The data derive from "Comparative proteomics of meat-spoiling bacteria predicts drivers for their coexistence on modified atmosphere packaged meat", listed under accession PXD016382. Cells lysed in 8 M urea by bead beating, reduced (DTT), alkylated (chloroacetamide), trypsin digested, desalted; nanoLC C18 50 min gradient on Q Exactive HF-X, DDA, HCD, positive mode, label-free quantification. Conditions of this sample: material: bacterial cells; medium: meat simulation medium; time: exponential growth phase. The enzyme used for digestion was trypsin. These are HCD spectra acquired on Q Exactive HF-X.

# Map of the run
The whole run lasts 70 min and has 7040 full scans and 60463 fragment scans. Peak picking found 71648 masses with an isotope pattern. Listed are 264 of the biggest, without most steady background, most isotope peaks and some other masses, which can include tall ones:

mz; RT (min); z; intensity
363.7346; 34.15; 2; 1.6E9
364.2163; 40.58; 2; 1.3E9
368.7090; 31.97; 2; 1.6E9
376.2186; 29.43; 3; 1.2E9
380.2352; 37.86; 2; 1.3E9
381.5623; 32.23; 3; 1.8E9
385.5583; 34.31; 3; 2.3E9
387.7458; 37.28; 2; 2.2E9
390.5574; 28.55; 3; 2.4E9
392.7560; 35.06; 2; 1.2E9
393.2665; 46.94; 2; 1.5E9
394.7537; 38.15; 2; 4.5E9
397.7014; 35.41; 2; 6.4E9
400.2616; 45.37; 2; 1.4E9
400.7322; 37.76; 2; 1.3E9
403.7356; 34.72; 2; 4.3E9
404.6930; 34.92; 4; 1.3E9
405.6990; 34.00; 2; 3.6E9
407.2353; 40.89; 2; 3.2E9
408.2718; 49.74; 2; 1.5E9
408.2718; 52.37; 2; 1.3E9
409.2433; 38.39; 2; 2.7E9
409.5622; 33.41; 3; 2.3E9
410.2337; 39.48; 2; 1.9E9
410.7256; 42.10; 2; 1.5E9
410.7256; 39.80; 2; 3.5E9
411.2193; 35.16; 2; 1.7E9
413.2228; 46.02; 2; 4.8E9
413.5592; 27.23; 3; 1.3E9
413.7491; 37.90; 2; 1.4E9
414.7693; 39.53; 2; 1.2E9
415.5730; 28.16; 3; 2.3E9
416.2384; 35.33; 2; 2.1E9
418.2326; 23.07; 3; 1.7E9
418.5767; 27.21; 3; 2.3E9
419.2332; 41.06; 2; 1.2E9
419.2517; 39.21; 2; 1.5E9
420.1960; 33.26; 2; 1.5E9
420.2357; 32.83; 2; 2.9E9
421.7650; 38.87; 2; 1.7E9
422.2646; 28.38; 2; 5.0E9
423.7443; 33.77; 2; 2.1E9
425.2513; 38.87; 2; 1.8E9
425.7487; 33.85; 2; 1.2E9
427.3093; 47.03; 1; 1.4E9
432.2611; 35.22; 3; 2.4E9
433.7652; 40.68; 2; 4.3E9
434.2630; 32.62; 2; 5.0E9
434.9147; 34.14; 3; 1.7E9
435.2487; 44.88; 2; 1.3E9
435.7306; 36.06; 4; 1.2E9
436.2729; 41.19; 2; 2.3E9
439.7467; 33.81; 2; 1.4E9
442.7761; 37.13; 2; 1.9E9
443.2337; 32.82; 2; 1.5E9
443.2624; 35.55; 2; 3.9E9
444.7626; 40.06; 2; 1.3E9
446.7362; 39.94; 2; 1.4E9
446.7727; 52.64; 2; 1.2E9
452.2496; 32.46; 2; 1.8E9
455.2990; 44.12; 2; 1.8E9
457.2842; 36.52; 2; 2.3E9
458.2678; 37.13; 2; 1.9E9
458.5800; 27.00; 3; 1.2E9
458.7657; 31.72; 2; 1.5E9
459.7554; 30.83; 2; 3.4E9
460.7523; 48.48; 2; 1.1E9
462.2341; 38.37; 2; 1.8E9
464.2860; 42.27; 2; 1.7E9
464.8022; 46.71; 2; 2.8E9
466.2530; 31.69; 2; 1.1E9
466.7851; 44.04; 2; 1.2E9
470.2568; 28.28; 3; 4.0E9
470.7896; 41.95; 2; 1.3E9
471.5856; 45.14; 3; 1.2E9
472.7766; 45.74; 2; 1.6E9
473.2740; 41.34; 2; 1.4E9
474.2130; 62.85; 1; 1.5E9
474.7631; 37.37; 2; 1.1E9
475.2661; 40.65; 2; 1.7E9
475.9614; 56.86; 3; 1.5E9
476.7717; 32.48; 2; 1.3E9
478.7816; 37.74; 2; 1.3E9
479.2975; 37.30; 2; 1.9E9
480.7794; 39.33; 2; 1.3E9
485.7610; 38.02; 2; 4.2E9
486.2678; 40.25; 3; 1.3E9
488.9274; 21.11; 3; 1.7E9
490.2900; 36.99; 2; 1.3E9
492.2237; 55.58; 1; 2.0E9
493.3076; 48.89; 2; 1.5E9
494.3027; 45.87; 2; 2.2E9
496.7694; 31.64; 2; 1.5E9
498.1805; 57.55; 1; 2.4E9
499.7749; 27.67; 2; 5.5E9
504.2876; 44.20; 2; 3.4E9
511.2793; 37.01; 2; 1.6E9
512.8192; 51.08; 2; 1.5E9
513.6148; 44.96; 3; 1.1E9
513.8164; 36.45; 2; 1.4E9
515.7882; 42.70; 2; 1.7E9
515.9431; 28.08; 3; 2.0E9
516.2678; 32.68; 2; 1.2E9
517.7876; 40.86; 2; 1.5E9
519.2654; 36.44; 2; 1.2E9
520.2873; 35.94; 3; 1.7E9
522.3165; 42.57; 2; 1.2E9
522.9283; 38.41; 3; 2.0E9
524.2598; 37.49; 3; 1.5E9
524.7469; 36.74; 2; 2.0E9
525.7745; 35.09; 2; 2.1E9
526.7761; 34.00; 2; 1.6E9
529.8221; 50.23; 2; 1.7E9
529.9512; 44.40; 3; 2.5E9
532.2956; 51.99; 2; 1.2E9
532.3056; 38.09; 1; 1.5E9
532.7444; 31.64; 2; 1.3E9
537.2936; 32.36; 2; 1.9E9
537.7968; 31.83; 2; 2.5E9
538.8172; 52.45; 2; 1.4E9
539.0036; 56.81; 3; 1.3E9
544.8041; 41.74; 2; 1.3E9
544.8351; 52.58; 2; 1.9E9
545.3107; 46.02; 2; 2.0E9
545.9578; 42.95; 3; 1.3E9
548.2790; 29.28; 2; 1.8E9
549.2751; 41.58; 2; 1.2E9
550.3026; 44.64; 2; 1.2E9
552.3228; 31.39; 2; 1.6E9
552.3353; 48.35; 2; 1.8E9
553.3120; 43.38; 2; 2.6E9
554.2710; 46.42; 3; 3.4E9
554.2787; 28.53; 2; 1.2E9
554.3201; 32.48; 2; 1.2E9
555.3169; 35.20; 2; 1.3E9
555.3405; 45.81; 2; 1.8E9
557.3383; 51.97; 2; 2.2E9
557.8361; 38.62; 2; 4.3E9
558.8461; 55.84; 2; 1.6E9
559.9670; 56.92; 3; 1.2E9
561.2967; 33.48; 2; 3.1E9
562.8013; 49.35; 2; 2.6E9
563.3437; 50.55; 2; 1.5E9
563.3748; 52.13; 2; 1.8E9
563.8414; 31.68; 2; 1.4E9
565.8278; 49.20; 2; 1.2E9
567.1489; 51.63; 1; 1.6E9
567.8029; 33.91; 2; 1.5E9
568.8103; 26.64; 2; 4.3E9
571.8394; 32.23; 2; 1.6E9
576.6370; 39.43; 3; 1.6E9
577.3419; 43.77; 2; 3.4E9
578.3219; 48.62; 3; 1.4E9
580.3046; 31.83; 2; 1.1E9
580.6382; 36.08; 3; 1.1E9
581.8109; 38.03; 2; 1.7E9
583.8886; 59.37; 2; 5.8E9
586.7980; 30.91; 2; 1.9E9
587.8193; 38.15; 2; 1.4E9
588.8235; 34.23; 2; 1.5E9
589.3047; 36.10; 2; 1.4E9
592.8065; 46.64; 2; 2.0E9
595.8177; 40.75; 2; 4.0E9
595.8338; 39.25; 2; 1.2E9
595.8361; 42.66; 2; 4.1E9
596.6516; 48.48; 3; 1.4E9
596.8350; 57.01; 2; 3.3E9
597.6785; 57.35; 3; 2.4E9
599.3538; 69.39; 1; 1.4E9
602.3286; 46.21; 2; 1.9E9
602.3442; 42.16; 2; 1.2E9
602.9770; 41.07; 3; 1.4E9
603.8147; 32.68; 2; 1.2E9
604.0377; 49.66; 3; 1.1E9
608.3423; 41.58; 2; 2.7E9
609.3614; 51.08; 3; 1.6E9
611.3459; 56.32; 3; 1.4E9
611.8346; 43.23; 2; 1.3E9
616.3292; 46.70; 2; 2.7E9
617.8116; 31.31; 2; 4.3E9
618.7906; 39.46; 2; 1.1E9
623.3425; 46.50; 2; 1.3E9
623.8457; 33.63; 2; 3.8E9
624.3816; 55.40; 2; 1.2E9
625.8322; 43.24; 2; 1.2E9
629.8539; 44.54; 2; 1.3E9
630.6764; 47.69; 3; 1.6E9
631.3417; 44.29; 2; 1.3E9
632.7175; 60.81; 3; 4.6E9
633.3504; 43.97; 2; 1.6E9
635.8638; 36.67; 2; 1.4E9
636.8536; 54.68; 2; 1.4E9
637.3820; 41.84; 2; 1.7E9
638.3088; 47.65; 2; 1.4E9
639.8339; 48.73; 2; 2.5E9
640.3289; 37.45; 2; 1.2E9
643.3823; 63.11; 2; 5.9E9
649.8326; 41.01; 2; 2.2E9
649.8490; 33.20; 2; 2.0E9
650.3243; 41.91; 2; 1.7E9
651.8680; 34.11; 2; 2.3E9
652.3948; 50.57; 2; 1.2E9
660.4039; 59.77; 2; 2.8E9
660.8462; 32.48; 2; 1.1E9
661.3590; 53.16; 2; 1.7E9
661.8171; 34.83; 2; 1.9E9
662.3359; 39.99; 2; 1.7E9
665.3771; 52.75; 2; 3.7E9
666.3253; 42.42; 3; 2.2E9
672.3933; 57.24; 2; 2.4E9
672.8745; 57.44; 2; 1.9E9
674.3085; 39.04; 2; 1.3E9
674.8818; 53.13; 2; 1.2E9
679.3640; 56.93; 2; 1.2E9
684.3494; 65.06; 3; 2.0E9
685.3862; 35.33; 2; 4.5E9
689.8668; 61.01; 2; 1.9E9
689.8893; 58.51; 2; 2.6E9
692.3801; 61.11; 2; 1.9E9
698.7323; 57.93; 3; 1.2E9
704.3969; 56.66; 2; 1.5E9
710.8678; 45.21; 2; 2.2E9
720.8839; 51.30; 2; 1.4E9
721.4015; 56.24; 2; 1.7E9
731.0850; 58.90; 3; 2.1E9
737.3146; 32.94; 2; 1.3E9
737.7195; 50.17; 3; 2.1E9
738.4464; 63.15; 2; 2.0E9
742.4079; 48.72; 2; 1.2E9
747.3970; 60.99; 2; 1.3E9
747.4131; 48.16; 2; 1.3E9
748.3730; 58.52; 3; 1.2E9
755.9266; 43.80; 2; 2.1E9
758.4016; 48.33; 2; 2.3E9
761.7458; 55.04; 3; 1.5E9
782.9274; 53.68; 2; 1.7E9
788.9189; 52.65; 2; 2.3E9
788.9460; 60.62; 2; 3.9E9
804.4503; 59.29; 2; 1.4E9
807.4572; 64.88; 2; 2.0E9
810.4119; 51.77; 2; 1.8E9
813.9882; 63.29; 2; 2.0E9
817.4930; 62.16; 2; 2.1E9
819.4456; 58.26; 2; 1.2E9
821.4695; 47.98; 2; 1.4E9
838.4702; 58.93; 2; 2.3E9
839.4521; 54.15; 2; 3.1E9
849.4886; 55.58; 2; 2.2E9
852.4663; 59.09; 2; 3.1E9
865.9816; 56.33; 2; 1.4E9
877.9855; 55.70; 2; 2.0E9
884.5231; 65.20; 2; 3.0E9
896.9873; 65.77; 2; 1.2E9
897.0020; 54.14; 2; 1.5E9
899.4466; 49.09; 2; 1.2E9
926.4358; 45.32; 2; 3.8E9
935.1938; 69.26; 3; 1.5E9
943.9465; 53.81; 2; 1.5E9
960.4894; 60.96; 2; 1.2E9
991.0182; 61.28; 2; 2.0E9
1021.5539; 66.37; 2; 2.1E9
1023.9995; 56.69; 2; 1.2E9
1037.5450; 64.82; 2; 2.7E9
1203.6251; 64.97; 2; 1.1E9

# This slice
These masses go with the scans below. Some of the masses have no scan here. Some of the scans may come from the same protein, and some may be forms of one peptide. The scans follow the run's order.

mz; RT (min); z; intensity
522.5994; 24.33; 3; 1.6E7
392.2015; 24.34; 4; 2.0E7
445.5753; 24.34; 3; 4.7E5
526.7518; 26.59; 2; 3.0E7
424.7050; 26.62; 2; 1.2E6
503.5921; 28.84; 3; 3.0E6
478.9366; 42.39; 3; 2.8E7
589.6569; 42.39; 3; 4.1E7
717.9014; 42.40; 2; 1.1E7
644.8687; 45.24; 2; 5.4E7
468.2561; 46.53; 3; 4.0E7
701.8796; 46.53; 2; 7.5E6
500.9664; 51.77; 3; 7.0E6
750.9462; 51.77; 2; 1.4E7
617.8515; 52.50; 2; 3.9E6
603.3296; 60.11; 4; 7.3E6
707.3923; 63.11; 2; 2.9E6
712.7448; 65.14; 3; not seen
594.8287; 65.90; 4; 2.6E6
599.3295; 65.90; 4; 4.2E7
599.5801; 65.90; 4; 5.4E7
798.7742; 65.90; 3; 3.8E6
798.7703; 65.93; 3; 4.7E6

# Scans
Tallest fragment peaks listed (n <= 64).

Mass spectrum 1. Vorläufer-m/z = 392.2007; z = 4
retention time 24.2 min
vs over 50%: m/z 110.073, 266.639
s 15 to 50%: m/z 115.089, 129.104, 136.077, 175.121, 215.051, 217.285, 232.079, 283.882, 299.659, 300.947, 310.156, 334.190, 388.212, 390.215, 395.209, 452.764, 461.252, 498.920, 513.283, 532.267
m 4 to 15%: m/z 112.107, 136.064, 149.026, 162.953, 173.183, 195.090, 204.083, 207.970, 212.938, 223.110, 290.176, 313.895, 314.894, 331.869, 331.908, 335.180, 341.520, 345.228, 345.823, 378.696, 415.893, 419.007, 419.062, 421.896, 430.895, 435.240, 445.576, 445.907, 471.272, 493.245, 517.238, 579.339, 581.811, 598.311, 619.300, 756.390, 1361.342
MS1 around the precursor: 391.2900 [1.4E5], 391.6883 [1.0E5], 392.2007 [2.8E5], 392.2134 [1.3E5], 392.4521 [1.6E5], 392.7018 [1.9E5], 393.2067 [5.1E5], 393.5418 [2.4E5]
Interpreted peaks: y1+ +R at 175.121, y3+ +SQ at 390.215, y4+ +A at 461.252, y5+ +H at 598.311, y5++ at 299.659, y6++ +A at 335.180, y7+ +S at 756.390, y7++ at 378.696, y8++ +L at 435.240, y10++ +GV at 513.283, y11++ +H at 581.811, y11+++ at 388.212, y12+++ +T at 421.896, y13+++ +A at 445.576, y14+++ +C(cam) at 498.920, b2+ +AC(cam) at 232.079, a2+ at 204.083, int. ATH at 310.156, int. THGV at 395.209, imm. H at 110.073, y13+++ isotope at 445.907
Top hit: AC(cam)ATHGVLSAHASQR, 99%
Protein: Putative ribose-phosphate pyrophosphokinase (prs, A0A1D2LG69)

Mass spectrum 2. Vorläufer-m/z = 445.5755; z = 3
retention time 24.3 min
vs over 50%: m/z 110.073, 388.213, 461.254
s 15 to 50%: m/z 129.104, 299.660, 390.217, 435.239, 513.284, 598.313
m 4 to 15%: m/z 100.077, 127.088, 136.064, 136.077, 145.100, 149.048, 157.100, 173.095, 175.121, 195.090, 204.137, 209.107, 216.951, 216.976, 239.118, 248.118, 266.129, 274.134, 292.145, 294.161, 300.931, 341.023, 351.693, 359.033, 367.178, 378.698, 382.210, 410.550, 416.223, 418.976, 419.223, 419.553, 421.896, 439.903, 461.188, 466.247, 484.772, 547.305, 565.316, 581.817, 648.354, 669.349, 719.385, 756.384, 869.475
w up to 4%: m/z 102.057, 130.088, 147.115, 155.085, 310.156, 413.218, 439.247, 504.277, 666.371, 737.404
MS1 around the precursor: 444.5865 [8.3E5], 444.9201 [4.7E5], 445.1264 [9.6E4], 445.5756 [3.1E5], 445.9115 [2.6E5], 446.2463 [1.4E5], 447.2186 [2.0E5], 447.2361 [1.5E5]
Compared with scan 1, this peptide measures about 231.07 Da lighter. Shared peaks include that scan's y5++, y7+, y7++, y8++, y10++, y11++, y11+++ and y12+++.
Interpreted peaks: y1+ +R at 175.121, y3+ +SQ at 390.217, y4+ +A at 461.254, y5+ +H at 598.313, y5++ at 299.660, y6+ +A at 669.349, y7+ +S at 756.384, y7++ at 378.698, y8+ +L at 869.475, y8++ at 435.239, y9++ +V at 484.772, y10++ +G at 513.284, y11++ +H at 581.817, y11+++ at 388.213, y12+++ +T at 421.896, b2+ +AT at 173.095, b3+ +H at 310.156, b4+ +G at 367.178, b5+ +V at 466.247, b7+ +LS at 666.371, b8+ +A at 737.404, y10-H2O++ at 504.277, b2-H2O+ at 155.085, b3-H2O+ at 292.145, b7-H2O+ at 648.354, b8-H2O+ at 719.385, a2+ at 145.100, p-NH3+++ at 439.903, int. GV-CO at 129.104, int. GV at 157.100, int. HG at 195.090, int. AH at 209.107, int. TH at 239.118, int. HGV at 294.161, imm. H at 110.073
Top hit: ATHGVLSAHASQR, 99%
Protein: Putative ribose-phosphate pyrophosphokinase (prs, A0A1D2LG69)

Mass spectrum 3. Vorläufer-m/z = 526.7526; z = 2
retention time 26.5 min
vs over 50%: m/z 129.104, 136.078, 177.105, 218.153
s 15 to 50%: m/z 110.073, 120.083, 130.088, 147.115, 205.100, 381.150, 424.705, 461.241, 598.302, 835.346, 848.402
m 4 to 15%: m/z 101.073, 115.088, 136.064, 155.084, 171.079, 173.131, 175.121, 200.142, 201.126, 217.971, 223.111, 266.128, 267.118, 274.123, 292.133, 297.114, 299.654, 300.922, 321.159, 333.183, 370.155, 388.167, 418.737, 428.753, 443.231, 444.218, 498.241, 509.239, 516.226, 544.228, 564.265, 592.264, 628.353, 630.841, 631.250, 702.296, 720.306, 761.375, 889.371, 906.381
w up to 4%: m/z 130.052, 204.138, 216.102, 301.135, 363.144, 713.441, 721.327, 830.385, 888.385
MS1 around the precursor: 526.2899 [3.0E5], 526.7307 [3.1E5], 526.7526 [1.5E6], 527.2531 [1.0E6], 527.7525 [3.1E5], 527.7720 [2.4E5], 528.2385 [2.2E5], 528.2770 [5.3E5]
Interpreted peaks: y1+ +K at 147.115, y2+ +A at 218.153, y3+ +D at 333.183, y4+ +Q at 461.241, y5+ +H at 598.302, y5++ at 299.654, y6+ +Y at 761.375, y7+ +S at 848.402, y7++ at 424.705, y8++ +F at 498.241, b2+ +GF at 205.100, b3+ +S at 292.133, b5+ +YH at 592.264, b7+ +QD at 835.346, b8+ +A at 906.381, y1-H2O+ at 129.104, y1-NH3+ at 130.088, y2-H2O+ at 200.142, y2-NH3+ at 201.126, y4-H2O+ at 443.231, y4-NH3+ at 444.218, y7-H2O+ at 830.385, b3-H2O+ at 274.123, b8-H2O+ at 888.385, b8-NH3+ at 889.371, a2+ at 177.105, a5+ at 564.265, int. HQ at 266.128, int. YH at 301.135, int. SYH-H2O at 370.155, int. SYH at 388.167, int. SYHQ at 516.226, imm. Q at 101.073, imm. H at 110.073, imm. F at 120.083, imm. Y at 136.078
Top hit: GFSYHQDAK, 99%
Protein: Ribosomal RNA small subunit methyltransferase H (rsmH, A0A1D2KU25)

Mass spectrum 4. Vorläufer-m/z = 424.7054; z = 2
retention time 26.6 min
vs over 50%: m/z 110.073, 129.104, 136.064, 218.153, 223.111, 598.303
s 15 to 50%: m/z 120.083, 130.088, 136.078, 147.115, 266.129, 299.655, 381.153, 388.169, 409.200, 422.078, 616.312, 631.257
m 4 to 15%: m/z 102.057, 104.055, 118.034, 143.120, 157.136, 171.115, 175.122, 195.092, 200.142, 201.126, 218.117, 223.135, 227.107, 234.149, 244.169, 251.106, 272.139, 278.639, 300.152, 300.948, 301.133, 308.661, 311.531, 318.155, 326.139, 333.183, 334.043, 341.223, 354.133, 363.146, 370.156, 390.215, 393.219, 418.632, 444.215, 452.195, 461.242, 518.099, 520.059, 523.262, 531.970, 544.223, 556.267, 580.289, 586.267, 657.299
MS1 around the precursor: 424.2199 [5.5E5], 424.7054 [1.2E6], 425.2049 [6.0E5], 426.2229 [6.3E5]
Relative to scan 3, this peptide measures about 204.09 Da lighter. The two peak together, so the shorter may have broken off the longer in the ion source. Shared peaks include scan 3's y1+, y2+, y3+, y4+, y5+ and y5++. Shifted by that mass: that scan's b5+ to 388.169 (b3+ here), b7+ to 631.257 (b5+ here).
Interpreted peaks: y1+ +K at 147.115, y2+ +A at 218.153, y3+ +D at 333.183, y4+ +Q at 461.242, y5+ +H at 598.303, y5++ at 299.655, b2+ +SY at 251.106, b3+ +H at 388.169, b5+ +QD at 631.257, y1-H2O+ at 129.104, y1-NH3+ at 130.088, y2-H2O+ at 200.142, y2-NH3+ at 201.126, y4-NH3+ at 444.215, y5-H2O+ at 580.289, b3-H2O+ at 370.156, a2+ at 223.111, int. HQ at 266.129, int. YH at 301.133, int. HQDA at 452.195, int. YHQD at 544.223, imm. H at 110.073, imm. Y at 136.078
Top hit: SYHQDAK, 98%
Protein: Ribosomal RNA small subunit methyltransferase H (rsmH, A0A1D2KU25)

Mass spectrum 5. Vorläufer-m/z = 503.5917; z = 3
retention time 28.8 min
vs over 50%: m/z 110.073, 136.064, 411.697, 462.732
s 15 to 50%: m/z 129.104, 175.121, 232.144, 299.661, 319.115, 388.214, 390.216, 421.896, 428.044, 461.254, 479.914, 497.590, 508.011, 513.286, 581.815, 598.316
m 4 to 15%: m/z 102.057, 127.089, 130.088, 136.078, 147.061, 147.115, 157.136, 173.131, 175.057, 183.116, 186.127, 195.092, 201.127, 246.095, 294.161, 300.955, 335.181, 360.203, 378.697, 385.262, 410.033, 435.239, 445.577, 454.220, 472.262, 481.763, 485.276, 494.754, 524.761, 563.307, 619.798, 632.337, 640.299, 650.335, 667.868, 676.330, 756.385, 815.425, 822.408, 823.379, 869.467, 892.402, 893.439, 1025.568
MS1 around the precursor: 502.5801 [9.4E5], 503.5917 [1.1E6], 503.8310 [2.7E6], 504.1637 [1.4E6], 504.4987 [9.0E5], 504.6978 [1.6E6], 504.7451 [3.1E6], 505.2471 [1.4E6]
Relative to scan 1, the neutral mass is about 57.02 Da lighter. Recurring here: scan 1's y6++, y7+, y7++, y8++, y10++, y11++, y12+++ and y13+++. Moved by the same mass, divided by the ion's charge: that scan's b2+ to 175.057, y14+++ to 479.914.
Interpreted peaks: y1+ +R at 175.121, y3+ +SQ at 390.216, y4+ +A at 461.254, y5+ +H at 598.316, y5++ at 299.661, y6++ +A at 335.181, y7+ +S at 756.385, y7++ at 378.697, y8+ +L at 869.467, y8++ at 435.239, y10+ +GV at 1025.568, y10++ at 513.286, y11++ +H at 581.815, y12++ +T at 632.337, y12+++ at 421.896, y13++ +A at 667.868, y13+++ at 445.577, y14+++ +C at 479.914, b2+ +AC at 175.057, b3+ +A at 246.095, b7+ at 640.299, b11++ at 524.761, b9-H2O+ at 822.408, b10-H2O+ at 893.439, a2+ at 147.061, p-H2O+++ at 497.590, int. LS-CO at 173.131, int. LS-H2O at 183.116, int. HG at 195.092, int. LS at 201.127, int. HGV at 294.161, imm. H at 110.073
Top hit: ACATHGVLSAHASQR, 99%
Protein: Putative ribose-phosphate pyrophosphokinase (prs, A0A1D2LG69)

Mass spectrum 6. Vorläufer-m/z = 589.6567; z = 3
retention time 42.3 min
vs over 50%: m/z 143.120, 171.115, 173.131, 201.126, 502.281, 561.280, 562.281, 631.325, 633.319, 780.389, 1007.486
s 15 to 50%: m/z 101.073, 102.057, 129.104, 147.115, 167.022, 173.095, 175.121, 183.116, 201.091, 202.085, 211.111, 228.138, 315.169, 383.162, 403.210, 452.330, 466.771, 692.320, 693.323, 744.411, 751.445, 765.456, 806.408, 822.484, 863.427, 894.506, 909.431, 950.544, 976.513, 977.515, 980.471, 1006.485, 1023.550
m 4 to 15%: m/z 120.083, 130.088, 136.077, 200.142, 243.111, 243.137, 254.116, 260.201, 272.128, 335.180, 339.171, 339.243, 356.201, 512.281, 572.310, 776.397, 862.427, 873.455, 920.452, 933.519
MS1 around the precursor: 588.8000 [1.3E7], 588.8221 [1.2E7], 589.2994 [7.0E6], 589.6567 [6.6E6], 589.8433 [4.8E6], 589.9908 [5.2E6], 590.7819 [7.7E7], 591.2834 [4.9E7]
Interpreted peaks: y1+ +R at 175.121, y3+ +NN at 403.210, y4+ +V at 502.281, y5+ +E at 631.325, y6+ +L at 744.411, y7+ +E at 873.455, b3+ +KPI at 339.243, b4+ +L at 452.330, b7+ +PSE at 765.456, b8+ +E at 894.506, b9+ +E at 1023.550, b9++ at 512.281, imm. E at 102.057
Top hit: KPILPSEEELEVNNR, 99%
Protein: Ribosomal RNA small subunit methyltransferase H (rsmH, A0A1D2KU25)
Looks chimeric with: AVSNIMPEGMK [z=2] - y1+ at 147.115, b2+ at 171.115, y3+ at 335.180, y5+ at 561.280, y6+ at 692.320, y9+ at 1006.485

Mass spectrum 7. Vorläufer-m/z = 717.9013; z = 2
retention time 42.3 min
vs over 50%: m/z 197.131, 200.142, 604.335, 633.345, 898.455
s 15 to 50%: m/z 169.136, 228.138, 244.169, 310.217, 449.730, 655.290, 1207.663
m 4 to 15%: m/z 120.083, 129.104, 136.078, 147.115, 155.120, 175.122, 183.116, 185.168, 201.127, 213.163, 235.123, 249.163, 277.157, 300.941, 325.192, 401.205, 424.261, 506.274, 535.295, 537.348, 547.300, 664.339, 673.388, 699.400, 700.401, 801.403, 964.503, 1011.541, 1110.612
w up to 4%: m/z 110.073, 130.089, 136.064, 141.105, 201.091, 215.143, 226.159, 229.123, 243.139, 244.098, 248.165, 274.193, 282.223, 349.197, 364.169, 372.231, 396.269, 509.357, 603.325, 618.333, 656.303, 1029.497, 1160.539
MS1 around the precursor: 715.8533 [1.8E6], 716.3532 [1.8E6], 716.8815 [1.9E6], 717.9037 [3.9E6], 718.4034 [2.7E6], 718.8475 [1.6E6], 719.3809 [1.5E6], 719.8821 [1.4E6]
Interpreted peaks: y1+ +K at 147.115, y2+ +P at 244.169, y3+ +Q at 372.231, y4+ +Y at 535.295, y5+ +E at 664.339, y6+ +H at 801.403, y6++ at 401.205, y7+ +P at 898.455, y7++ at 449.730, y8+ +I at 1011.541, y8++ at 506.274, y9+ +V at 1110.612, y10+ +P at 1207.663, y10++ at 604.335, b2+ +NL at 228.138, b3+ +P at 325.192, b4+ +V at 424.261, b5+ +I at 537.348, y1-H2O+ at 129.104, y1-NH3+ at 130.089, y2-H2O+ at 226.159, y9-NH3++ at 547.300, a2+ at 200.142, a4+ at 396.269, int. PV-CO at 169.136, int. VI-CO at 185.168, int. PV at 197.131, int. VI at 213.163, int. PH at 235.123, int. LPV at 310.217, int. PHE at 364.169, int. PHEYQ at 655.290, imm. H at 110.073, imm. Y at 136.078
Top hit: NLPVIPHEYQPK, 99%
Protein: Ribosomal RNA small subunit methyltransferase H (rsmH, A0A1D2KU25)

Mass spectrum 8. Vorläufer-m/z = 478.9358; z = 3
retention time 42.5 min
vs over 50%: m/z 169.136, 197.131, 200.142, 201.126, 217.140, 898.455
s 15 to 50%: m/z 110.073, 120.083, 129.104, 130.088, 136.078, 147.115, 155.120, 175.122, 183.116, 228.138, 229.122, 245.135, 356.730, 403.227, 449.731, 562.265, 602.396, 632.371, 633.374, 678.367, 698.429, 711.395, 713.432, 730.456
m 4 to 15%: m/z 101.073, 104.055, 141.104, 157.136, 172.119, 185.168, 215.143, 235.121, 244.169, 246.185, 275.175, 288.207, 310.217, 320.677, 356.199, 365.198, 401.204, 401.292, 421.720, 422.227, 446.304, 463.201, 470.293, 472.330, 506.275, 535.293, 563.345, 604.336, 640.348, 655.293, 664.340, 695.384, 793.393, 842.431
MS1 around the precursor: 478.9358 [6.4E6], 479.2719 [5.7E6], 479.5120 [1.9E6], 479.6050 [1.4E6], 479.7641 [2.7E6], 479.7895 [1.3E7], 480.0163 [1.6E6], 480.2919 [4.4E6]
Same neutral mass as scan 7, at another charge and at about the same time. Shared peaks include scan 7's y2+, y4+, y5+, y6++, y7+, y7++, y8++ and y10++.
Interpreted peaks: y1+ +K at 147.115, y2+ +P at 244.169, y4+ +YQ at 535.293, y5+ +E at 664.340, y6++ +H at 401.204, y7+ +P at 898.455, y7++ at 449.731, y8++ +I at 506.275, y10++ +PV at 604.336, y10+++ at 403.227, b2+ +NL at 228.138, y1-H2O+ at 129.104, y1-NH3+ at 130.088, a2+ at 200.142, int. LPV at 310.217, int. PHEYQ at 655.293, imm. Q at 101.073, imm. H at 110.073, imm. Y at 136.078
Top hit: NLPVIPHEYQPK, 99%
Protein: Ribosomal RNA small subunit methyltransferase H (rsmH, A0A1D2KU25)

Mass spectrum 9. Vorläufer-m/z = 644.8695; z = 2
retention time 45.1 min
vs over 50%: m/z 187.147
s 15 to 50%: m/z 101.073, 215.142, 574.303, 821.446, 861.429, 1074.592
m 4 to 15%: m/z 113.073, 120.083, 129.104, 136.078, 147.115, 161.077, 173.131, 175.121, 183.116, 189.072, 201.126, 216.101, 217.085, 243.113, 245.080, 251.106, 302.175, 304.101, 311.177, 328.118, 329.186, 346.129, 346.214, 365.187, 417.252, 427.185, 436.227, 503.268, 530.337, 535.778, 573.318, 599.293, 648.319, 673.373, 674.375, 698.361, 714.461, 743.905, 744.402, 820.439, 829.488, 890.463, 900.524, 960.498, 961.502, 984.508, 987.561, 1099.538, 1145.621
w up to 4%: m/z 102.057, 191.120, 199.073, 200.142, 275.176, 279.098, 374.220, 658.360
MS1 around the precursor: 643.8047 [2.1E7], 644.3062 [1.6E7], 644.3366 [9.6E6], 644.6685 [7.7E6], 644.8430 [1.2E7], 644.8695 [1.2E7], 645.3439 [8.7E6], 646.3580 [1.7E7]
Interpreted peaks: y1+ +K at 147.115, y3+ +GA at 275.176, y4+ +A at 346.214, y5+ +A at 417.252, y6+ +I at 530.337, y8+ +AL at 714.461, y9+ +D at 829.488, y10+ +A at 900.524, y11+ +S at 987.561, y12+ +S at 1074.592, b2+ +TI at 215.142, b3+ +S at 302.175, y1-H2O+ at 129.104, y2-H2O+ at 200.142, y2-NH3+ at 201.126, y4-NH3+ at 329.186, a2+ at 187.147
Top hit: TISSADALIAAGAK, 99%
Protein: Putative ribose-phosphate pyrophosphokinase (prs, A0A1D2LG69)
Looks chimeric with: GMDYFVAEQAR [z=2] - y1+ at 175.121, b2+ at 189.072, b3+ at 304.101, y3+ at 374.220, y4+ at 503.268, y5+ at 574.303, y6+ at 673.373, y7+ at 820.439

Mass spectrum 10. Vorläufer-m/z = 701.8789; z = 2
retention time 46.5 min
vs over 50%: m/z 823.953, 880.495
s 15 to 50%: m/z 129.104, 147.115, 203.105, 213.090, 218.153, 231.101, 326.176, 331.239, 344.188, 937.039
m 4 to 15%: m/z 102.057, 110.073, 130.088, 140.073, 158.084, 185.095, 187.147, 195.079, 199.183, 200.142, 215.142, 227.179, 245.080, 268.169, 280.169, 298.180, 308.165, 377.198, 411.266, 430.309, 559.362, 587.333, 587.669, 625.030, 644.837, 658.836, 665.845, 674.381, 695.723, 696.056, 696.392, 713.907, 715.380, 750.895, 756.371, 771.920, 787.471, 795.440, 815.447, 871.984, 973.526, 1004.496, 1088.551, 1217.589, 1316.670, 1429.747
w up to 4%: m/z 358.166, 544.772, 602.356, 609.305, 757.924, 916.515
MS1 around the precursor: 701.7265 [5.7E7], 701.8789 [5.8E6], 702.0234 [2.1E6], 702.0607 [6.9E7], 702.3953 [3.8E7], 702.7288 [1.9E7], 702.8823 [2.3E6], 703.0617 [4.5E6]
Interpreted peaks: y6+ at 756.371, y8+ +TF at 1004.496, b3-H2O+ at 268.169, imm. H at 110.073
Top hit: VSVITFHSLEDR, 60%; or other, 40%
Protein: Ribosomal RNA small subunit methyltransferase H (rsmH, A0A1D2KU25), if the peptide is right

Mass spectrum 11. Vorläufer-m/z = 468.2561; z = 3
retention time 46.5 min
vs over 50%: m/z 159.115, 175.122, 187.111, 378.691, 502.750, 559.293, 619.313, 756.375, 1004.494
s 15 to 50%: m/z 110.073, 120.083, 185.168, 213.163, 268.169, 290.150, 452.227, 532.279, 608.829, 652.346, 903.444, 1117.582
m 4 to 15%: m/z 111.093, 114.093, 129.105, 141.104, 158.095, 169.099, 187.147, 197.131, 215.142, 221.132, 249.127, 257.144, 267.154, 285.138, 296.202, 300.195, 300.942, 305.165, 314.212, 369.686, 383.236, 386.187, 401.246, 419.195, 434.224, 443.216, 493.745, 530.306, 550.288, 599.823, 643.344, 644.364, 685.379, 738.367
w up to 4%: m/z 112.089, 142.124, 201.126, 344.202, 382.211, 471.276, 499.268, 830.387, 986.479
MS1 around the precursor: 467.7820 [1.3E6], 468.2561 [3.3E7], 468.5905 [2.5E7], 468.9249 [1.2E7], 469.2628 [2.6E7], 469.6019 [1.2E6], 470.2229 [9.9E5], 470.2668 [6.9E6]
Interpreted peaks: y1+ +R at 175.122, y2+ +D at 290.150, y3+ +E at 419.195, y4+ +L at 532.279, y5+ +S at 619.313, y6+ +H at 756.375, y6++ at 378.691, y7+ +F at 903.444, y7++ at 452.227, y8+ +T at 1004.494, y8++ at 502.750, y9+ +I at 1117.582, y9++ at 559.293, y10++ +V at 608.829, y11++ +S at 652.346, b2+ +VS at 187.111, y1-NH3+ at 158.095, y6-H2O+ at 738.367, y6-H2O++ at 369.686, y7-H2O++ at 443.216, y8-H2O+ at 986.479, y8-H2O++ at 493.745, y9-H2O++ at 550.288, y10-H2O++ at 599.823, y11-H2O++ at 643.344, b2-H2O+ at 169.099, b3-H2O+ at 268.169, a2+ at 159.115, int. VI-CO at 185.168, int. IT-CO at 187.147, int. IT-H2O at 197.131, int. SL at 201.126, int. VI at 213.163, int. IT at 215.142, int. TF-CO at 221.132, int. TF at 249.127, int. FH-CO at 257.144, int. FH at 285.138, int. VIT-H2O at 296.202, int. SVI at 300.195, int. VIT at 314.212, int. TFH at 386.187, int. SVIT at 401.246, imm. H at 110.073, imm. R-NH3 at 112.089, imm. F at 120.083
Top hit: VSVITFHSLEDR, 99%
Protein: Ribosomal RNA small subunit methyltransferase H (rsmH, A0A1D2KU25)

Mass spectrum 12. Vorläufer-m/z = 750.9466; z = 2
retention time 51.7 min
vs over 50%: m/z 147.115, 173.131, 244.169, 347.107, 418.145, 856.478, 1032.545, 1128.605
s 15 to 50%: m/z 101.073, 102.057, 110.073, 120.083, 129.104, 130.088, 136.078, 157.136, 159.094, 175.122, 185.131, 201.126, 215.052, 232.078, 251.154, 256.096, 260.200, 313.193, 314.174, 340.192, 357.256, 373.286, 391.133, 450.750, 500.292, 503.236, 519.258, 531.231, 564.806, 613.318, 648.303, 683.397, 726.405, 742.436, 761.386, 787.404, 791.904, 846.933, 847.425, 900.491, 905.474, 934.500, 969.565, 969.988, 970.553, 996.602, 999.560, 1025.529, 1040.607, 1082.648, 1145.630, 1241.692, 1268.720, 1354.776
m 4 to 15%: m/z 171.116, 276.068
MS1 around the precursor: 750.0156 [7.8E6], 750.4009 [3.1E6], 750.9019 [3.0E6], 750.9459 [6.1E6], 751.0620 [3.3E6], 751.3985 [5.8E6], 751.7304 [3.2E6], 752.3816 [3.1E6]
Interpreted peaks: y1+ +K at 147.115, y2+ +I at 260.200, y3+ +L at 373.286, b4+ at 500.292, b7+ +TGE at 787.404, b8+ +L at 900.491, b8++ at 450.750, b9+ +V at 999.560, b10+ +E at 1128.605, b10++ at 564.806, b11+ +L at 1241.692, b12+ +I at 1354.776, y1-H2O+ at 129.104, y1-NH3+ at 130.088, p-NH3++ at 742.436, imm. E at 102.057
Top hit: RIETTGELVELIK, 99%
Protein: Ribosomal RNA small subunit methyltransferase H (rsmH, A0A1D2KU25)
Looks chimeric with: AC(cam)DALITNFHLPK [z=2] - b2+ at 232.078, y2+ at 244.169, b3+ at 347.107, y3+ at 357.256, b4+ at 418.145, b5+ at 531.231, y7+ at 856.478, y8+ at 969.565, y9+ at 1082.648, y11+ at 1268.720

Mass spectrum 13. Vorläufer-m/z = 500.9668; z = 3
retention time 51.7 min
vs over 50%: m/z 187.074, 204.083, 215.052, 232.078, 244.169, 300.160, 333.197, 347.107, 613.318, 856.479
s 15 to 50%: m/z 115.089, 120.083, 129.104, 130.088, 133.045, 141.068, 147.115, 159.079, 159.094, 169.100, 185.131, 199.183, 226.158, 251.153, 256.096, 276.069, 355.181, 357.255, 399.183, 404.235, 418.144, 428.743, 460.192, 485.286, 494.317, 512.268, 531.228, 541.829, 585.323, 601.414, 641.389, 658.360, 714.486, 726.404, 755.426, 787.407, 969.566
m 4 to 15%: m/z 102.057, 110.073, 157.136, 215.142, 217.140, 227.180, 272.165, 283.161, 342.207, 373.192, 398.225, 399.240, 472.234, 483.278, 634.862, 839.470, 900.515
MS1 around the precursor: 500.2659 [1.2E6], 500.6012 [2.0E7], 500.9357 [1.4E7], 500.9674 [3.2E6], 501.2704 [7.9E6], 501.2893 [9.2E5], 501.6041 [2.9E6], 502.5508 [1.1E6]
Interpreted peaks: y1+ +K at 147.115, y6+ at 714.486, b3+ +RIE at 399.240, b6+ +TTG at 658.360, b7+ +E at 787.407, y1-H2O+ at 129.104, y1-NH3+ at 130.088, imm. E at 102.057
Top hit: RIETTGELVELIK, 90%
Protein: Ribosomal RNA small subunit methyltransferase H (rsmH, A0A1D2KU25)
Looks chimeric with: AC(cam)DALITNFHLPK [z=3] - b2+ at 232.078, y2+ at 244.169, b3+ at 347.107, y3+ at 357.255, b4+ at 418.144, y4+ at 494.317, b5+ at 531.228, y5+ at 641.389, y6+ at 755.426, y7+ at 856.479, y8+ at 969.566

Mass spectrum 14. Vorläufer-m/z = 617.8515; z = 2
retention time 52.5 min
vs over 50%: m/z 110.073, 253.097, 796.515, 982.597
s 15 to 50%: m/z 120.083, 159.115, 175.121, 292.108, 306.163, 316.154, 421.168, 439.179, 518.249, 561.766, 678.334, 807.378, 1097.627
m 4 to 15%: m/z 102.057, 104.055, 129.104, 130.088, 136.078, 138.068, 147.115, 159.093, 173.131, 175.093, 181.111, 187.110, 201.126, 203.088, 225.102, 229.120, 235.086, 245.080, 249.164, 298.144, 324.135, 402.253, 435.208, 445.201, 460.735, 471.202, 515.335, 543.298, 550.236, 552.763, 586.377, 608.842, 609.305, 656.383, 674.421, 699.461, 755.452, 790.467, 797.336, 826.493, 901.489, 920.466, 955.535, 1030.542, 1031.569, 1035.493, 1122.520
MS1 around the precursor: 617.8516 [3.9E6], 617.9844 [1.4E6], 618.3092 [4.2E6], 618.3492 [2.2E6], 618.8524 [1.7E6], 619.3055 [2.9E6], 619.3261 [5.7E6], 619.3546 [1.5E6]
Interpreted peaks: y1+ +R at 175.121, y3+ +LN at 402.253, y4+ +I at 515.335, y5+ +A at 586.377, y6+ +I at 699.461, y7+ +P at 796.515, y8+ +W at 982.597, y9+ +D at 1097.627, b2+ +HD at 253.097, b3+ +W at 439.179, b2-H2O+ at 235.086, b3-H2O+ at 421.168, b5-H2O++ at 316.154, a2+ at 225.102, p-H2O++ at 608.842, imm. H at 110.073, imm. W at 159.093
Top hit: HDWPIAILNR, 90%
Protein: Putative ribose-phosphate pyrophosphokinase (prs, A0A1D2LG69)

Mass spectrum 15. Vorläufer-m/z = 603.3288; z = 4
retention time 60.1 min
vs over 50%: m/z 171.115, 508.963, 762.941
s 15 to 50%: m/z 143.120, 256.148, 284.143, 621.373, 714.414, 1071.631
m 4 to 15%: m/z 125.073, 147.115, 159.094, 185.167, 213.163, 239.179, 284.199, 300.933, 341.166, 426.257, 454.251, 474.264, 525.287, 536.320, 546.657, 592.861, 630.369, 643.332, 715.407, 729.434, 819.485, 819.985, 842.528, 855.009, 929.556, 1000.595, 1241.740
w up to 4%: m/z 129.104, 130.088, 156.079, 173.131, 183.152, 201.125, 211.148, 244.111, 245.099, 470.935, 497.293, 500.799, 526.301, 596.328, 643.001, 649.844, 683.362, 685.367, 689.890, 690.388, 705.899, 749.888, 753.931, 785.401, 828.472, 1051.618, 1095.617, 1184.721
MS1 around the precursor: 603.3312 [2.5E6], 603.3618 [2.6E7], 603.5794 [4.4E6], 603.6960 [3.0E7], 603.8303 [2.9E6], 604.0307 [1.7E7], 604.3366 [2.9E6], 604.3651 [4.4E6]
Interpreted peaks: y1+ +H at 156.079, y11++ at 649.844, y12++ +A at 685.367, y13++ +E at 749.888, y14++ +A at 785.401, y17+++ +PM(ox)L at 643.001, b2+ +VL at 213.163, a2+ at 185.167, y17+++ isotope at 643.332
Top hit: VLTVAPM(ox)LAEAIEAIQNHHSIH, 60%; or other, 40%
Protein: Putative ribose-phosphate pyrophosphokinase (prs, A0A1D2LG69), if the peptide is right

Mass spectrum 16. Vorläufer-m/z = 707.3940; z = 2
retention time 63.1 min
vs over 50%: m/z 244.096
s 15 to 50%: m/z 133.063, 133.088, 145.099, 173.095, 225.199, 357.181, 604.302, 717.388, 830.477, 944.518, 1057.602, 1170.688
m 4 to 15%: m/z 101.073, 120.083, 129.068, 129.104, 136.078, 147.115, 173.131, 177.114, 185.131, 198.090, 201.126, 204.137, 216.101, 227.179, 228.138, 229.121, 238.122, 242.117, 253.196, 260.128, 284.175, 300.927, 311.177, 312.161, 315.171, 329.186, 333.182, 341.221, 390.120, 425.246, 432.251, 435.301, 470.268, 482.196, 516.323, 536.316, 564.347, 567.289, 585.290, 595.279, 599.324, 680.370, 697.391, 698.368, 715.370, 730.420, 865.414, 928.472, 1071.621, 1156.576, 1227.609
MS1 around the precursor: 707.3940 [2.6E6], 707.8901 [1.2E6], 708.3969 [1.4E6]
Interpreted peaks: y1+ +K at 147.115, y2+ +G at 204.137, y3+ +E at 333.182, y4+ +V at 432.251, y6+ +GD at 604.302, y7+ +I at 717.388, y8+ +I at 830.477, y9+ +N at 944.518, y10+ +L at 1057.602, y11+ +I at 1170.688, b2+ +N(deam)Q at 244.096, b3+ +I at 357.181, b4+ +L at 470.268, b6+ +NI at 697.391, y1-H2O+ at 129.104, y3-H2O+ at 315.171, b5-NH3+ at 567.289, b6-NH3+ at 680.370, a2+ at 216.101, a3+ at 329.186, int. VE-CO at 201.126, int. IL at 227.179, int. LN at 228.138, int. VE at 229.121, int. ILN at 341.221, imm. Q at 101.073
Top hit: N(deam)QILNIIGDVEGK, 85%; or NQ(deam)ILNIIGDVEGK, 15%
Protein: Putative ribose-phosphate pyrophosphokinase (prs, A0A1D2LG69)

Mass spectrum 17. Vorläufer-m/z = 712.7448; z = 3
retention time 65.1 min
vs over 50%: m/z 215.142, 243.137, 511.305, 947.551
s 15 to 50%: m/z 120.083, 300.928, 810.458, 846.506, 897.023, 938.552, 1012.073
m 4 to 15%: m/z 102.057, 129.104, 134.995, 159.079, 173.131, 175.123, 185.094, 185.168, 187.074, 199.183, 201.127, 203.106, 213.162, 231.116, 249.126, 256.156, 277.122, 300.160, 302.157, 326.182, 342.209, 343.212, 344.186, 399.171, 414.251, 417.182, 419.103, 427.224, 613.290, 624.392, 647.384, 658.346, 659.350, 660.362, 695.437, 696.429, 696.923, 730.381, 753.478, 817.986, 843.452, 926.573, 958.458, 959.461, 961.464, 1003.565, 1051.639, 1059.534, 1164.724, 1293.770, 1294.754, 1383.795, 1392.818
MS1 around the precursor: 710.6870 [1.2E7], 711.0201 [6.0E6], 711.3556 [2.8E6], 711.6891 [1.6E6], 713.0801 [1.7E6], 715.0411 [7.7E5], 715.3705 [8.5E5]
Interpreted peaks: y1+ +R at 175.123, y3+ +PA at 343.212, y4+ +A at 414.251, y5+ +P at 511.305, y5++ at 256.156, y6+ +I at 624.392, y8+ +DA at 810.458, y9+ +K at 938.552, y10+ +I at 1051.639, y11+ +L at 1164.724, y12+ +E at 1293.770, y12++ at 647.384, y13++ +V at 696.923, y15++ +EL at 817.986, y16++ +G at 846.506, y17++ +T at 897.023, y18++ +T at 947.551, y19++ +E at 1012.073, b2+ +IE at 243.137, b3+ +T at 344.186, b8+ at 843.452, y3-NH3+ at 326.182, y19-NH3++ at 1003.565, b4-H2O+ at 427.224, b6-H2O+ at 613.290, a2+ at 215.142, int. TG at 159.079, int. TT-H2O at 185.094, int. LV-CO at 185.168, int. GE at 187.074, int. TT at 203.106, int. LV at 213.162, int. GEL at 300.160, int. ELV at 342.209, imm. E at 102.057
Top hit: IETTGELVELIKDAIPAPAR, 99%
Protein: Ribosomal RNA small subunit methyltransferase H (rsmH, A0A1D2KU25)

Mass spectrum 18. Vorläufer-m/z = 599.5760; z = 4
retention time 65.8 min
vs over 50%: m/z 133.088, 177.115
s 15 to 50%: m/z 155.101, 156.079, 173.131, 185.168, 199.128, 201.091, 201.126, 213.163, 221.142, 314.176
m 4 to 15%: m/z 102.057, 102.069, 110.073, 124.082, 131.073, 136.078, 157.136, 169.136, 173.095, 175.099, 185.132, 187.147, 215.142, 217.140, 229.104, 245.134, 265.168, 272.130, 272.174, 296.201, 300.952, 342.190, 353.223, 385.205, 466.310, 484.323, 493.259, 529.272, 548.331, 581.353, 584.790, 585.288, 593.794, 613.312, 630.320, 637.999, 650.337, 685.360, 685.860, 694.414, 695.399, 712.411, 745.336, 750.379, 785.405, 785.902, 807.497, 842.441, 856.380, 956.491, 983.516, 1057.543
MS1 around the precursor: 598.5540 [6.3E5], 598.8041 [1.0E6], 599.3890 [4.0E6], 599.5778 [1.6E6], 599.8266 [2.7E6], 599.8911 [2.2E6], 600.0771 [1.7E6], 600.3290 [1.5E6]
Interpreted peaks: y1+ +H at 156.079, y4+ +HSI at 493.259, y5+ +H at 630.320, y9+ at 1057.543, y9++ at 529.272, y10++ +E at 593.794, y11++ +I at 650.337, y12++ +A at 685.860, y13++ +E at 750.379, y14++ +A at 785.902, y15++ +L at 842.441, y17++ +PM at 956.491, y17+++ at 637.999, b2+ +VL at 213.163, b5+ +TVA at 484.323, b7+ +PM at 712.411, y7-NH3+ at 856.380, y10-H2O++ at 584.790, y10-NH3++ at 585.288, b3-H2O+ at 296.201, b5-H2O+ at 466.310, b7-H2O+ at 694.414, b8-H2O+ at 807.497, a2+ at 185.168, int. AEA at 272.130, int. LAE at 314.176, int. PML at 342.190, int. PMLAEA at 613.312, imm. E at 102.057, imm. H at 110.073
Top hit: VLTVAPMLAEAIEAIQN(deam)HHSIH, 98%
Protein: Putative ribose-phosphate pyrophosphokinase (prs, A0A1D2LG69)

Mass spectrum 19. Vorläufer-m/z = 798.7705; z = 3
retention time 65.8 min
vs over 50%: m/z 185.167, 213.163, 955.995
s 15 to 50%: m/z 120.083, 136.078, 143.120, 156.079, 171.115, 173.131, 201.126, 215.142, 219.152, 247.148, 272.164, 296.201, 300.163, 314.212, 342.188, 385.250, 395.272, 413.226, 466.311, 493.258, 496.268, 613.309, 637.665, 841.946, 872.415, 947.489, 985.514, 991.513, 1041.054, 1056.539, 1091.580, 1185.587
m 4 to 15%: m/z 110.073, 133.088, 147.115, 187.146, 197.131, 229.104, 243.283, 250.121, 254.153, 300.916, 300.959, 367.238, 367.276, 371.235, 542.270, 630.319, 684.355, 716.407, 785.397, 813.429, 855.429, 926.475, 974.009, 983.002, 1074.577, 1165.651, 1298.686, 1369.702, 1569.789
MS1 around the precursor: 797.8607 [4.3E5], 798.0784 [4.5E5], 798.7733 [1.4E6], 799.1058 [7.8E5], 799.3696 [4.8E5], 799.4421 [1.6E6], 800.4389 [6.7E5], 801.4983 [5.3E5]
Against scan 18, this peptide measures about 0.99 Da lighter. Shared peaks include scan 18's b2+, y1+, y4+ and y5+. Moved by the same mass, divided by the ion's charge: that scan's y9+ to 1056.539, y14++ to 785.397, y15++ to 841.946, y17++ to 955.995.
Interpreted peaks: y1+ +H at 156.079, y4+ +HSI at 493.258, y5+ +H at 630.319, y7+ +QN at 872.415, y8+ +I at 985.514, y9+ +A at 1056.539, y10+ +E at 1185.587, y11+ +I at 1298.686, y12+ +A at 1369.702, y14+ +AE at 1569.789, y14++ at 785.397, y15++ +L at 841.946, y17++ +PM at 955.995, y18++ +A at 991.513, y19++ +V at 1041.054, y20++ +T at 1091.580, b2+ +VL at 213.163, b3+ +T at 314.212, y17-NH3++ at 947.489, y18-NH3++ at 983.002, b3-H2O+ at 296.201, b4-H2O+ at 395.272, b5-H2O+ at 466.311, a2+ at 185.167, int. VA-CO at 143.120, int. VA at 171.115, int. TV-CO at 173.131, int. LT-CO at 187.146, int. LT-H2O at 197.131, int. TV at 201.126, int. LT at 215.142, int. PM at 229.104, int. TVA-H2O at 254.153, int. TVA at 272.164, int. PML at 342.188, int. LTVA at 385.250, int. APML at 413.226, int. PMLAE at 542.270, int. PMLAEA at 613.309, imm. H at 110.073
Top hit: VLTVAPMLAEAIEAIQNHHSIH, 99%
Protein: Putative ribose-phosphate pyrophosphokinase (prs, A0A1D2LG69)

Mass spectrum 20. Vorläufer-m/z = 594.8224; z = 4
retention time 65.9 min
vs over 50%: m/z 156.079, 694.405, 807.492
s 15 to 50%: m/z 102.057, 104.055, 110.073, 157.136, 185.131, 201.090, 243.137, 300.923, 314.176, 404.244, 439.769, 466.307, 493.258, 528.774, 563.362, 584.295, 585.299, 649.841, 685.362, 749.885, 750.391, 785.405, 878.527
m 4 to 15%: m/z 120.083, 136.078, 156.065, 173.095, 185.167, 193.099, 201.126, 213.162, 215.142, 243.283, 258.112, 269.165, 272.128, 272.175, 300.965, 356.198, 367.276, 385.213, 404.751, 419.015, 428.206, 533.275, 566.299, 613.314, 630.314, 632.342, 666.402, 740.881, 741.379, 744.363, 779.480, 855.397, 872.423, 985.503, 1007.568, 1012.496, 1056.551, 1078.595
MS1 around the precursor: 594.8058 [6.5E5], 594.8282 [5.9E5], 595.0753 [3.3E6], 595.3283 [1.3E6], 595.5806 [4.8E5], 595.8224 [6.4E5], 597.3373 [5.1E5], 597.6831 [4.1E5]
Relative to scan 19, the neutral mass is about 18.03 Da lighter. Shared peaks include scan 19's b2+, y1+, y4+, y5+, y7+, y8+, y9+ and y14++.
Interpreted peaks: y1+ +H at 156.079, y2+ +I at 269.165, y3+ +S at 356.198, y4+ +H at 493.258, y5+ +H at 630.314, y6+ +N at 744.363, y7+ +Q at 872.423, y8+ +I at 985.503, y9+ +A at 1056.551, y9++ at 528.774, y11++ +IE at 649.841, y12++ +A at 685.362, y13++ +E at 749.885, y14++ +A at 785.405, b2+ +VL at 213.162, b5+ +T(-h2o)VA at 466.307, b6+ +P at 563.362, b7+ +M at 694.405, b8+ +L at 807.492, b9+ +A at 878.527, b10+ +E at 1007.568, b11+ +A at 1078.595, y7-NH3+ at 855.397, y7-NH3++ at 428.206, y10-H2O++ at 584.295, y13-H2O++ at 740.881, y13-NH3++ at 741.379, a2+ at 185.167, int. LA-CO at 157.136, int. AE-CO at 173.095, int. LA at 185.131, int. AE at 201.090, int. SI at 201.126, int. IE-CO at 215.142, int. IE at 243.137, int. AEA at 272.128, int. LAE at 314.176, int. LAEA at 385.213, imm. E at 102.057, imm. M at 104.055, imm. H at 110.073, y13++ isotope at 750.391
Top hit: VLT(-h2o)VAPMLAEAIEAIQNHHSIH, 85%; or other, 15%
Protein: Putative ribose-phosphate pyrophosphokinase (prs, A0A1D2LG69)

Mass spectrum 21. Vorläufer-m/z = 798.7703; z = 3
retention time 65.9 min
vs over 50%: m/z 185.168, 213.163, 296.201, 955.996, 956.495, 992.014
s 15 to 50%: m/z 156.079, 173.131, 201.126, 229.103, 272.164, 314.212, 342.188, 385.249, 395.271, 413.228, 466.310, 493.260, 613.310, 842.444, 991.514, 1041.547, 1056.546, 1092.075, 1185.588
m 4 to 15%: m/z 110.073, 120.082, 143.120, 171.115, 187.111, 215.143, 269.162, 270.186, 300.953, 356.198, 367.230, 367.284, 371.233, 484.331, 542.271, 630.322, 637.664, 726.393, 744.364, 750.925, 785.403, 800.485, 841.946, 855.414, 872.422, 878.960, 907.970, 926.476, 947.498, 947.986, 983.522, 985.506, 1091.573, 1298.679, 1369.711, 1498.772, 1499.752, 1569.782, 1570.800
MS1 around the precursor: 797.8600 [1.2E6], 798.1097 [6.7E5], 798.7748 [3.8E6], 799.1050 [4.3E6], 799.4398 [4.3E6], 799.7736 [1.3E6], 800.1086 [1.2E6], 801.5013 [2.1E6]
Same precursor as scan 19 and at about the same time. The peaks in common include that scan's y11+, y12+, y14+, y14++, y15++, y17++, y18++ and y20++.
Interpreted peaks: y1+ +H at 156.079, y2+ +I at 269.162, y3+ +S at 356.198, y4+ +H at 493.260, y5+ +H at 630.322, y6+ +N at 744.364, y7+ +Q at 872.422, y8+ +I at 985.506, y9+ +A at 1056.546, y10+ +E at 1185.588, y11+ +I at 1298.679, y12+ +A at 1369.711, y13+ +E at 1498.772, y14+ +A at 1569.782, y14++ at 785.403, y15++ +L at 841.946, y17++ +PM at 955.996, y18++ +A at 991.514, y20++ +TV at 1091.573, b2+ +VL at 213.163, b3+ +T at 314.212, b3-H2O+ at 296.201, b4-H2O+ at 395.271, b5-H2O+ at 466.310, a2+ at 185.168, int. VA-CO at 143.120, int. VA at 171.115, int. TV-CO at 173.131, int. TV at 201.126, int. LT at 215.143, int. PM at 229.103, int. TVA at 272.164, int. PML at 342.188, int. LTVA at 385.249, int. APML at 413.228, int. PMLAE at 542.271, int. PMLAEA at 613.310, imm. H at 110.073, y15++ isotope at 842.444, y17++ isotope at 956.495, y18++ isotope at 992.014
Top hit: VLTVAPMLAEAIEAIQNHHSIH, 99%
Protein: Putative ribose-phosphate pyrophosphokinase (prs, A0A1D2LG69)

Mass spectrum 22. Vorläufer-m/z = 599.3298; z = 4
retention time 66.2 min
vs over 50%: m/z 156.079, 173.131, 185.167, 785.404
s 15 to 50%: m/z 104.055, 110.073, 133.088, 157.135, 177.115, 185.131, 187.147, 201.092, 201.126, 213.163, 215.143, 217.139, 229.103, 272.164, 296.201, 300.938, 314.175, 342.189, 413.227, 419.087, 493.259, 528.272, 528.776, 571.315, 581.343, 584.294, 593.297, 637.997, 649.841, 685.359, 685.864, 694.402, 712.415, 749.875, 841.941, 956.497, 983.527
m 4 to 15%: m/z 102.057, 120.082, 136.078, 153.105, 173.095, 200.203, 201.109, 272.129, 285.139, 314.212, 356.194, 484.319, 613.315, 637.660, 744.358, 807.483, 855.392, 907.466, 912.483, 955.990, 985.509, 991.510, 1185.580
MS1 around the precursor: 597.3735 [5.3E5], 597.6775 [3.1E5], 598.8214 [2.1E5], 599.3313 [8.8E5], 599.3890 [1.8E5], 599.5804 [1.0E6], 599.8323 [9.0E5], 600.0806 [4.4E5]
Same neutral mass as scan 19, at another charge and at about the same time. The peaks in common include scan 19's y1+, y4+, y8+, y10+, y14++, y15++, y17++ and y18++.
Interpreted peaks: y1+ +H at 156.079, y3+ +SI at 356.194, y4+ +H at 493.259, y6+ +NH at 744.358, y8+ +IQ at 985.509, y9++ +A at 528.776, y10+ +E at 1185.580, y10++ at 593.297, y11++ +I at 649.841, y12++ +A at 685.359, y13++ +E at 749.875, y14++ +A at 785.404, y15++ +L at 841.941, y16++ +M at 907.466, y17++ +P at 955.990, y17+++ at 637.660, y18++ +A at 991.510, b2+ +VL at 213.163, b3+ +T at 314.212, b5+ +VA at 484.319, b7+ +PM at 712.415, y7-NH3+ at 855.392, y10-H2O++ at 584.294, b3-H2O+ at 296.201, b7-H2O+ at 694.402, b8-H2O+ at 807.483, a2+ at 185.167, int. LA-CO at 157.135, int. TV-CO at 173.131, int. LA at 185.131, int. LT-CO at 187.147, int. PM-CO at 201.109, int. TV at 201.126, int. LT at 215.143, int. PM at 229.103, int. AEA at 272.129, int. TVA at 272.164, int. LAE at 314.175, int. PML at 342.189, int. APML at 413.227, imm. E at 102.057, imm. M at 104.055, imm. H at 110.073, y17+++ isotope at 637.997, y12++ isotope at 685.864, y17++ isotope at 956.497
Top hit: VLTVAPMLAEAIEAIQNHHSIH, 99%
Protein: Putative ribose-phosphate pyrophosphokinase (prs, A0A1D2LG69)

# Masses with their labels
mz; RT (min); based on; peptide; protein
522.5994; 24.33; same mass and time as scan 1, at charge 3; AC(cam)ATHGVLSAHASQR; prs
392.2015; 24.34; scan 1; AC(cam)ATHGVLSAHASQR; prs
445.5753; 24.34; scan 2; ATHGVLSAHASQR; prs
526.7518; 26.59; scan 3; GFSYHQDAK; rsmH
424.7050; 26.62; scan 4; SYHQDAK; rsmH
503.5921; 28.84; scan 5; ACATHGVLSAHASQR; prs
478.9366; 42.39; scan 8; NLPVIPHEYQPK; rsmH
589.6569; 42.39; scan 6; KPILPSEEELEVNNR; rsmH
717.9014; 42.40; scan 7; NLPVIPHEYQPK; rsmH
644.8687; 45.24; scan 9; TISSADALIAAGAK; prs
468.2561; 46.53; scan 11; VSVITFHSLEDR; rsmH
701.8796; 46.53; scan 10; VSVITFHSLEDR (uncertain); rsmH, if the peptide is right
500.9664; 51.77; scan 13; RIETTGELVELIK; rsmH
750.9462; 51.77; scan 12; RIETTGELVELIK; rsmH
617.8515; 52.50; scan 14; HDWPIAILNR; prs
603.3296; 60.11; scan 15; VLTVAPM(ox)LAEAIEAIQNHHSIH (uncertain); prs, if the peptide is right
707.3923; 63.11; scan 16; N(deam)QILNIIGDVEGK (site uncertain); prs
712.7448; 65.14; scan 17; IETTGELVELIKDAIPAPAR; rsmH
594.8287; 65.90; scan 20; VLT(-h2o)VAPMLAEAIEAIQNHHSIH; prs
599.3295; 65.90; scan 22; VLTVAPMLAEAIEAIQNHHSIH; prs
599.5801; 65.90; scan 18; VLTVAPMLAEAIEAIQN(deam)HHSIH; prs
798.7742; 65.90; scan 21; VLTVAPMLAEAIEAIQNHHSIH; prs
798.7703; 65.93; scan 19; VLTVAPMLAEAIEAIQNHHSIH; prs

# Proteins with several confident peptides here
- Scans 1, 2, 5, 9, 14, 16, 18, 19, 20, 21 and 22: 6 peptides of Putative ribose-phosphate pyrophosphokinase (prs, A0A1D2LG69). These scans cover residues 188-197, 204-216, 231-244, 248-262 and 290-311 of its 311 residues. Scan 15 may belong here too.
- Scans 3, 4, 6, 7, 8, 11, 12, 13 and 17: 7 peptides of Ribosomal RNA small subunit methyltransferase H (rsmH, A0A1D2KU25). These scans cover residues 114-122, 175-195, 237-248, 266-277 and 284-298 of its 311 residues. Scan 10 may belong here too.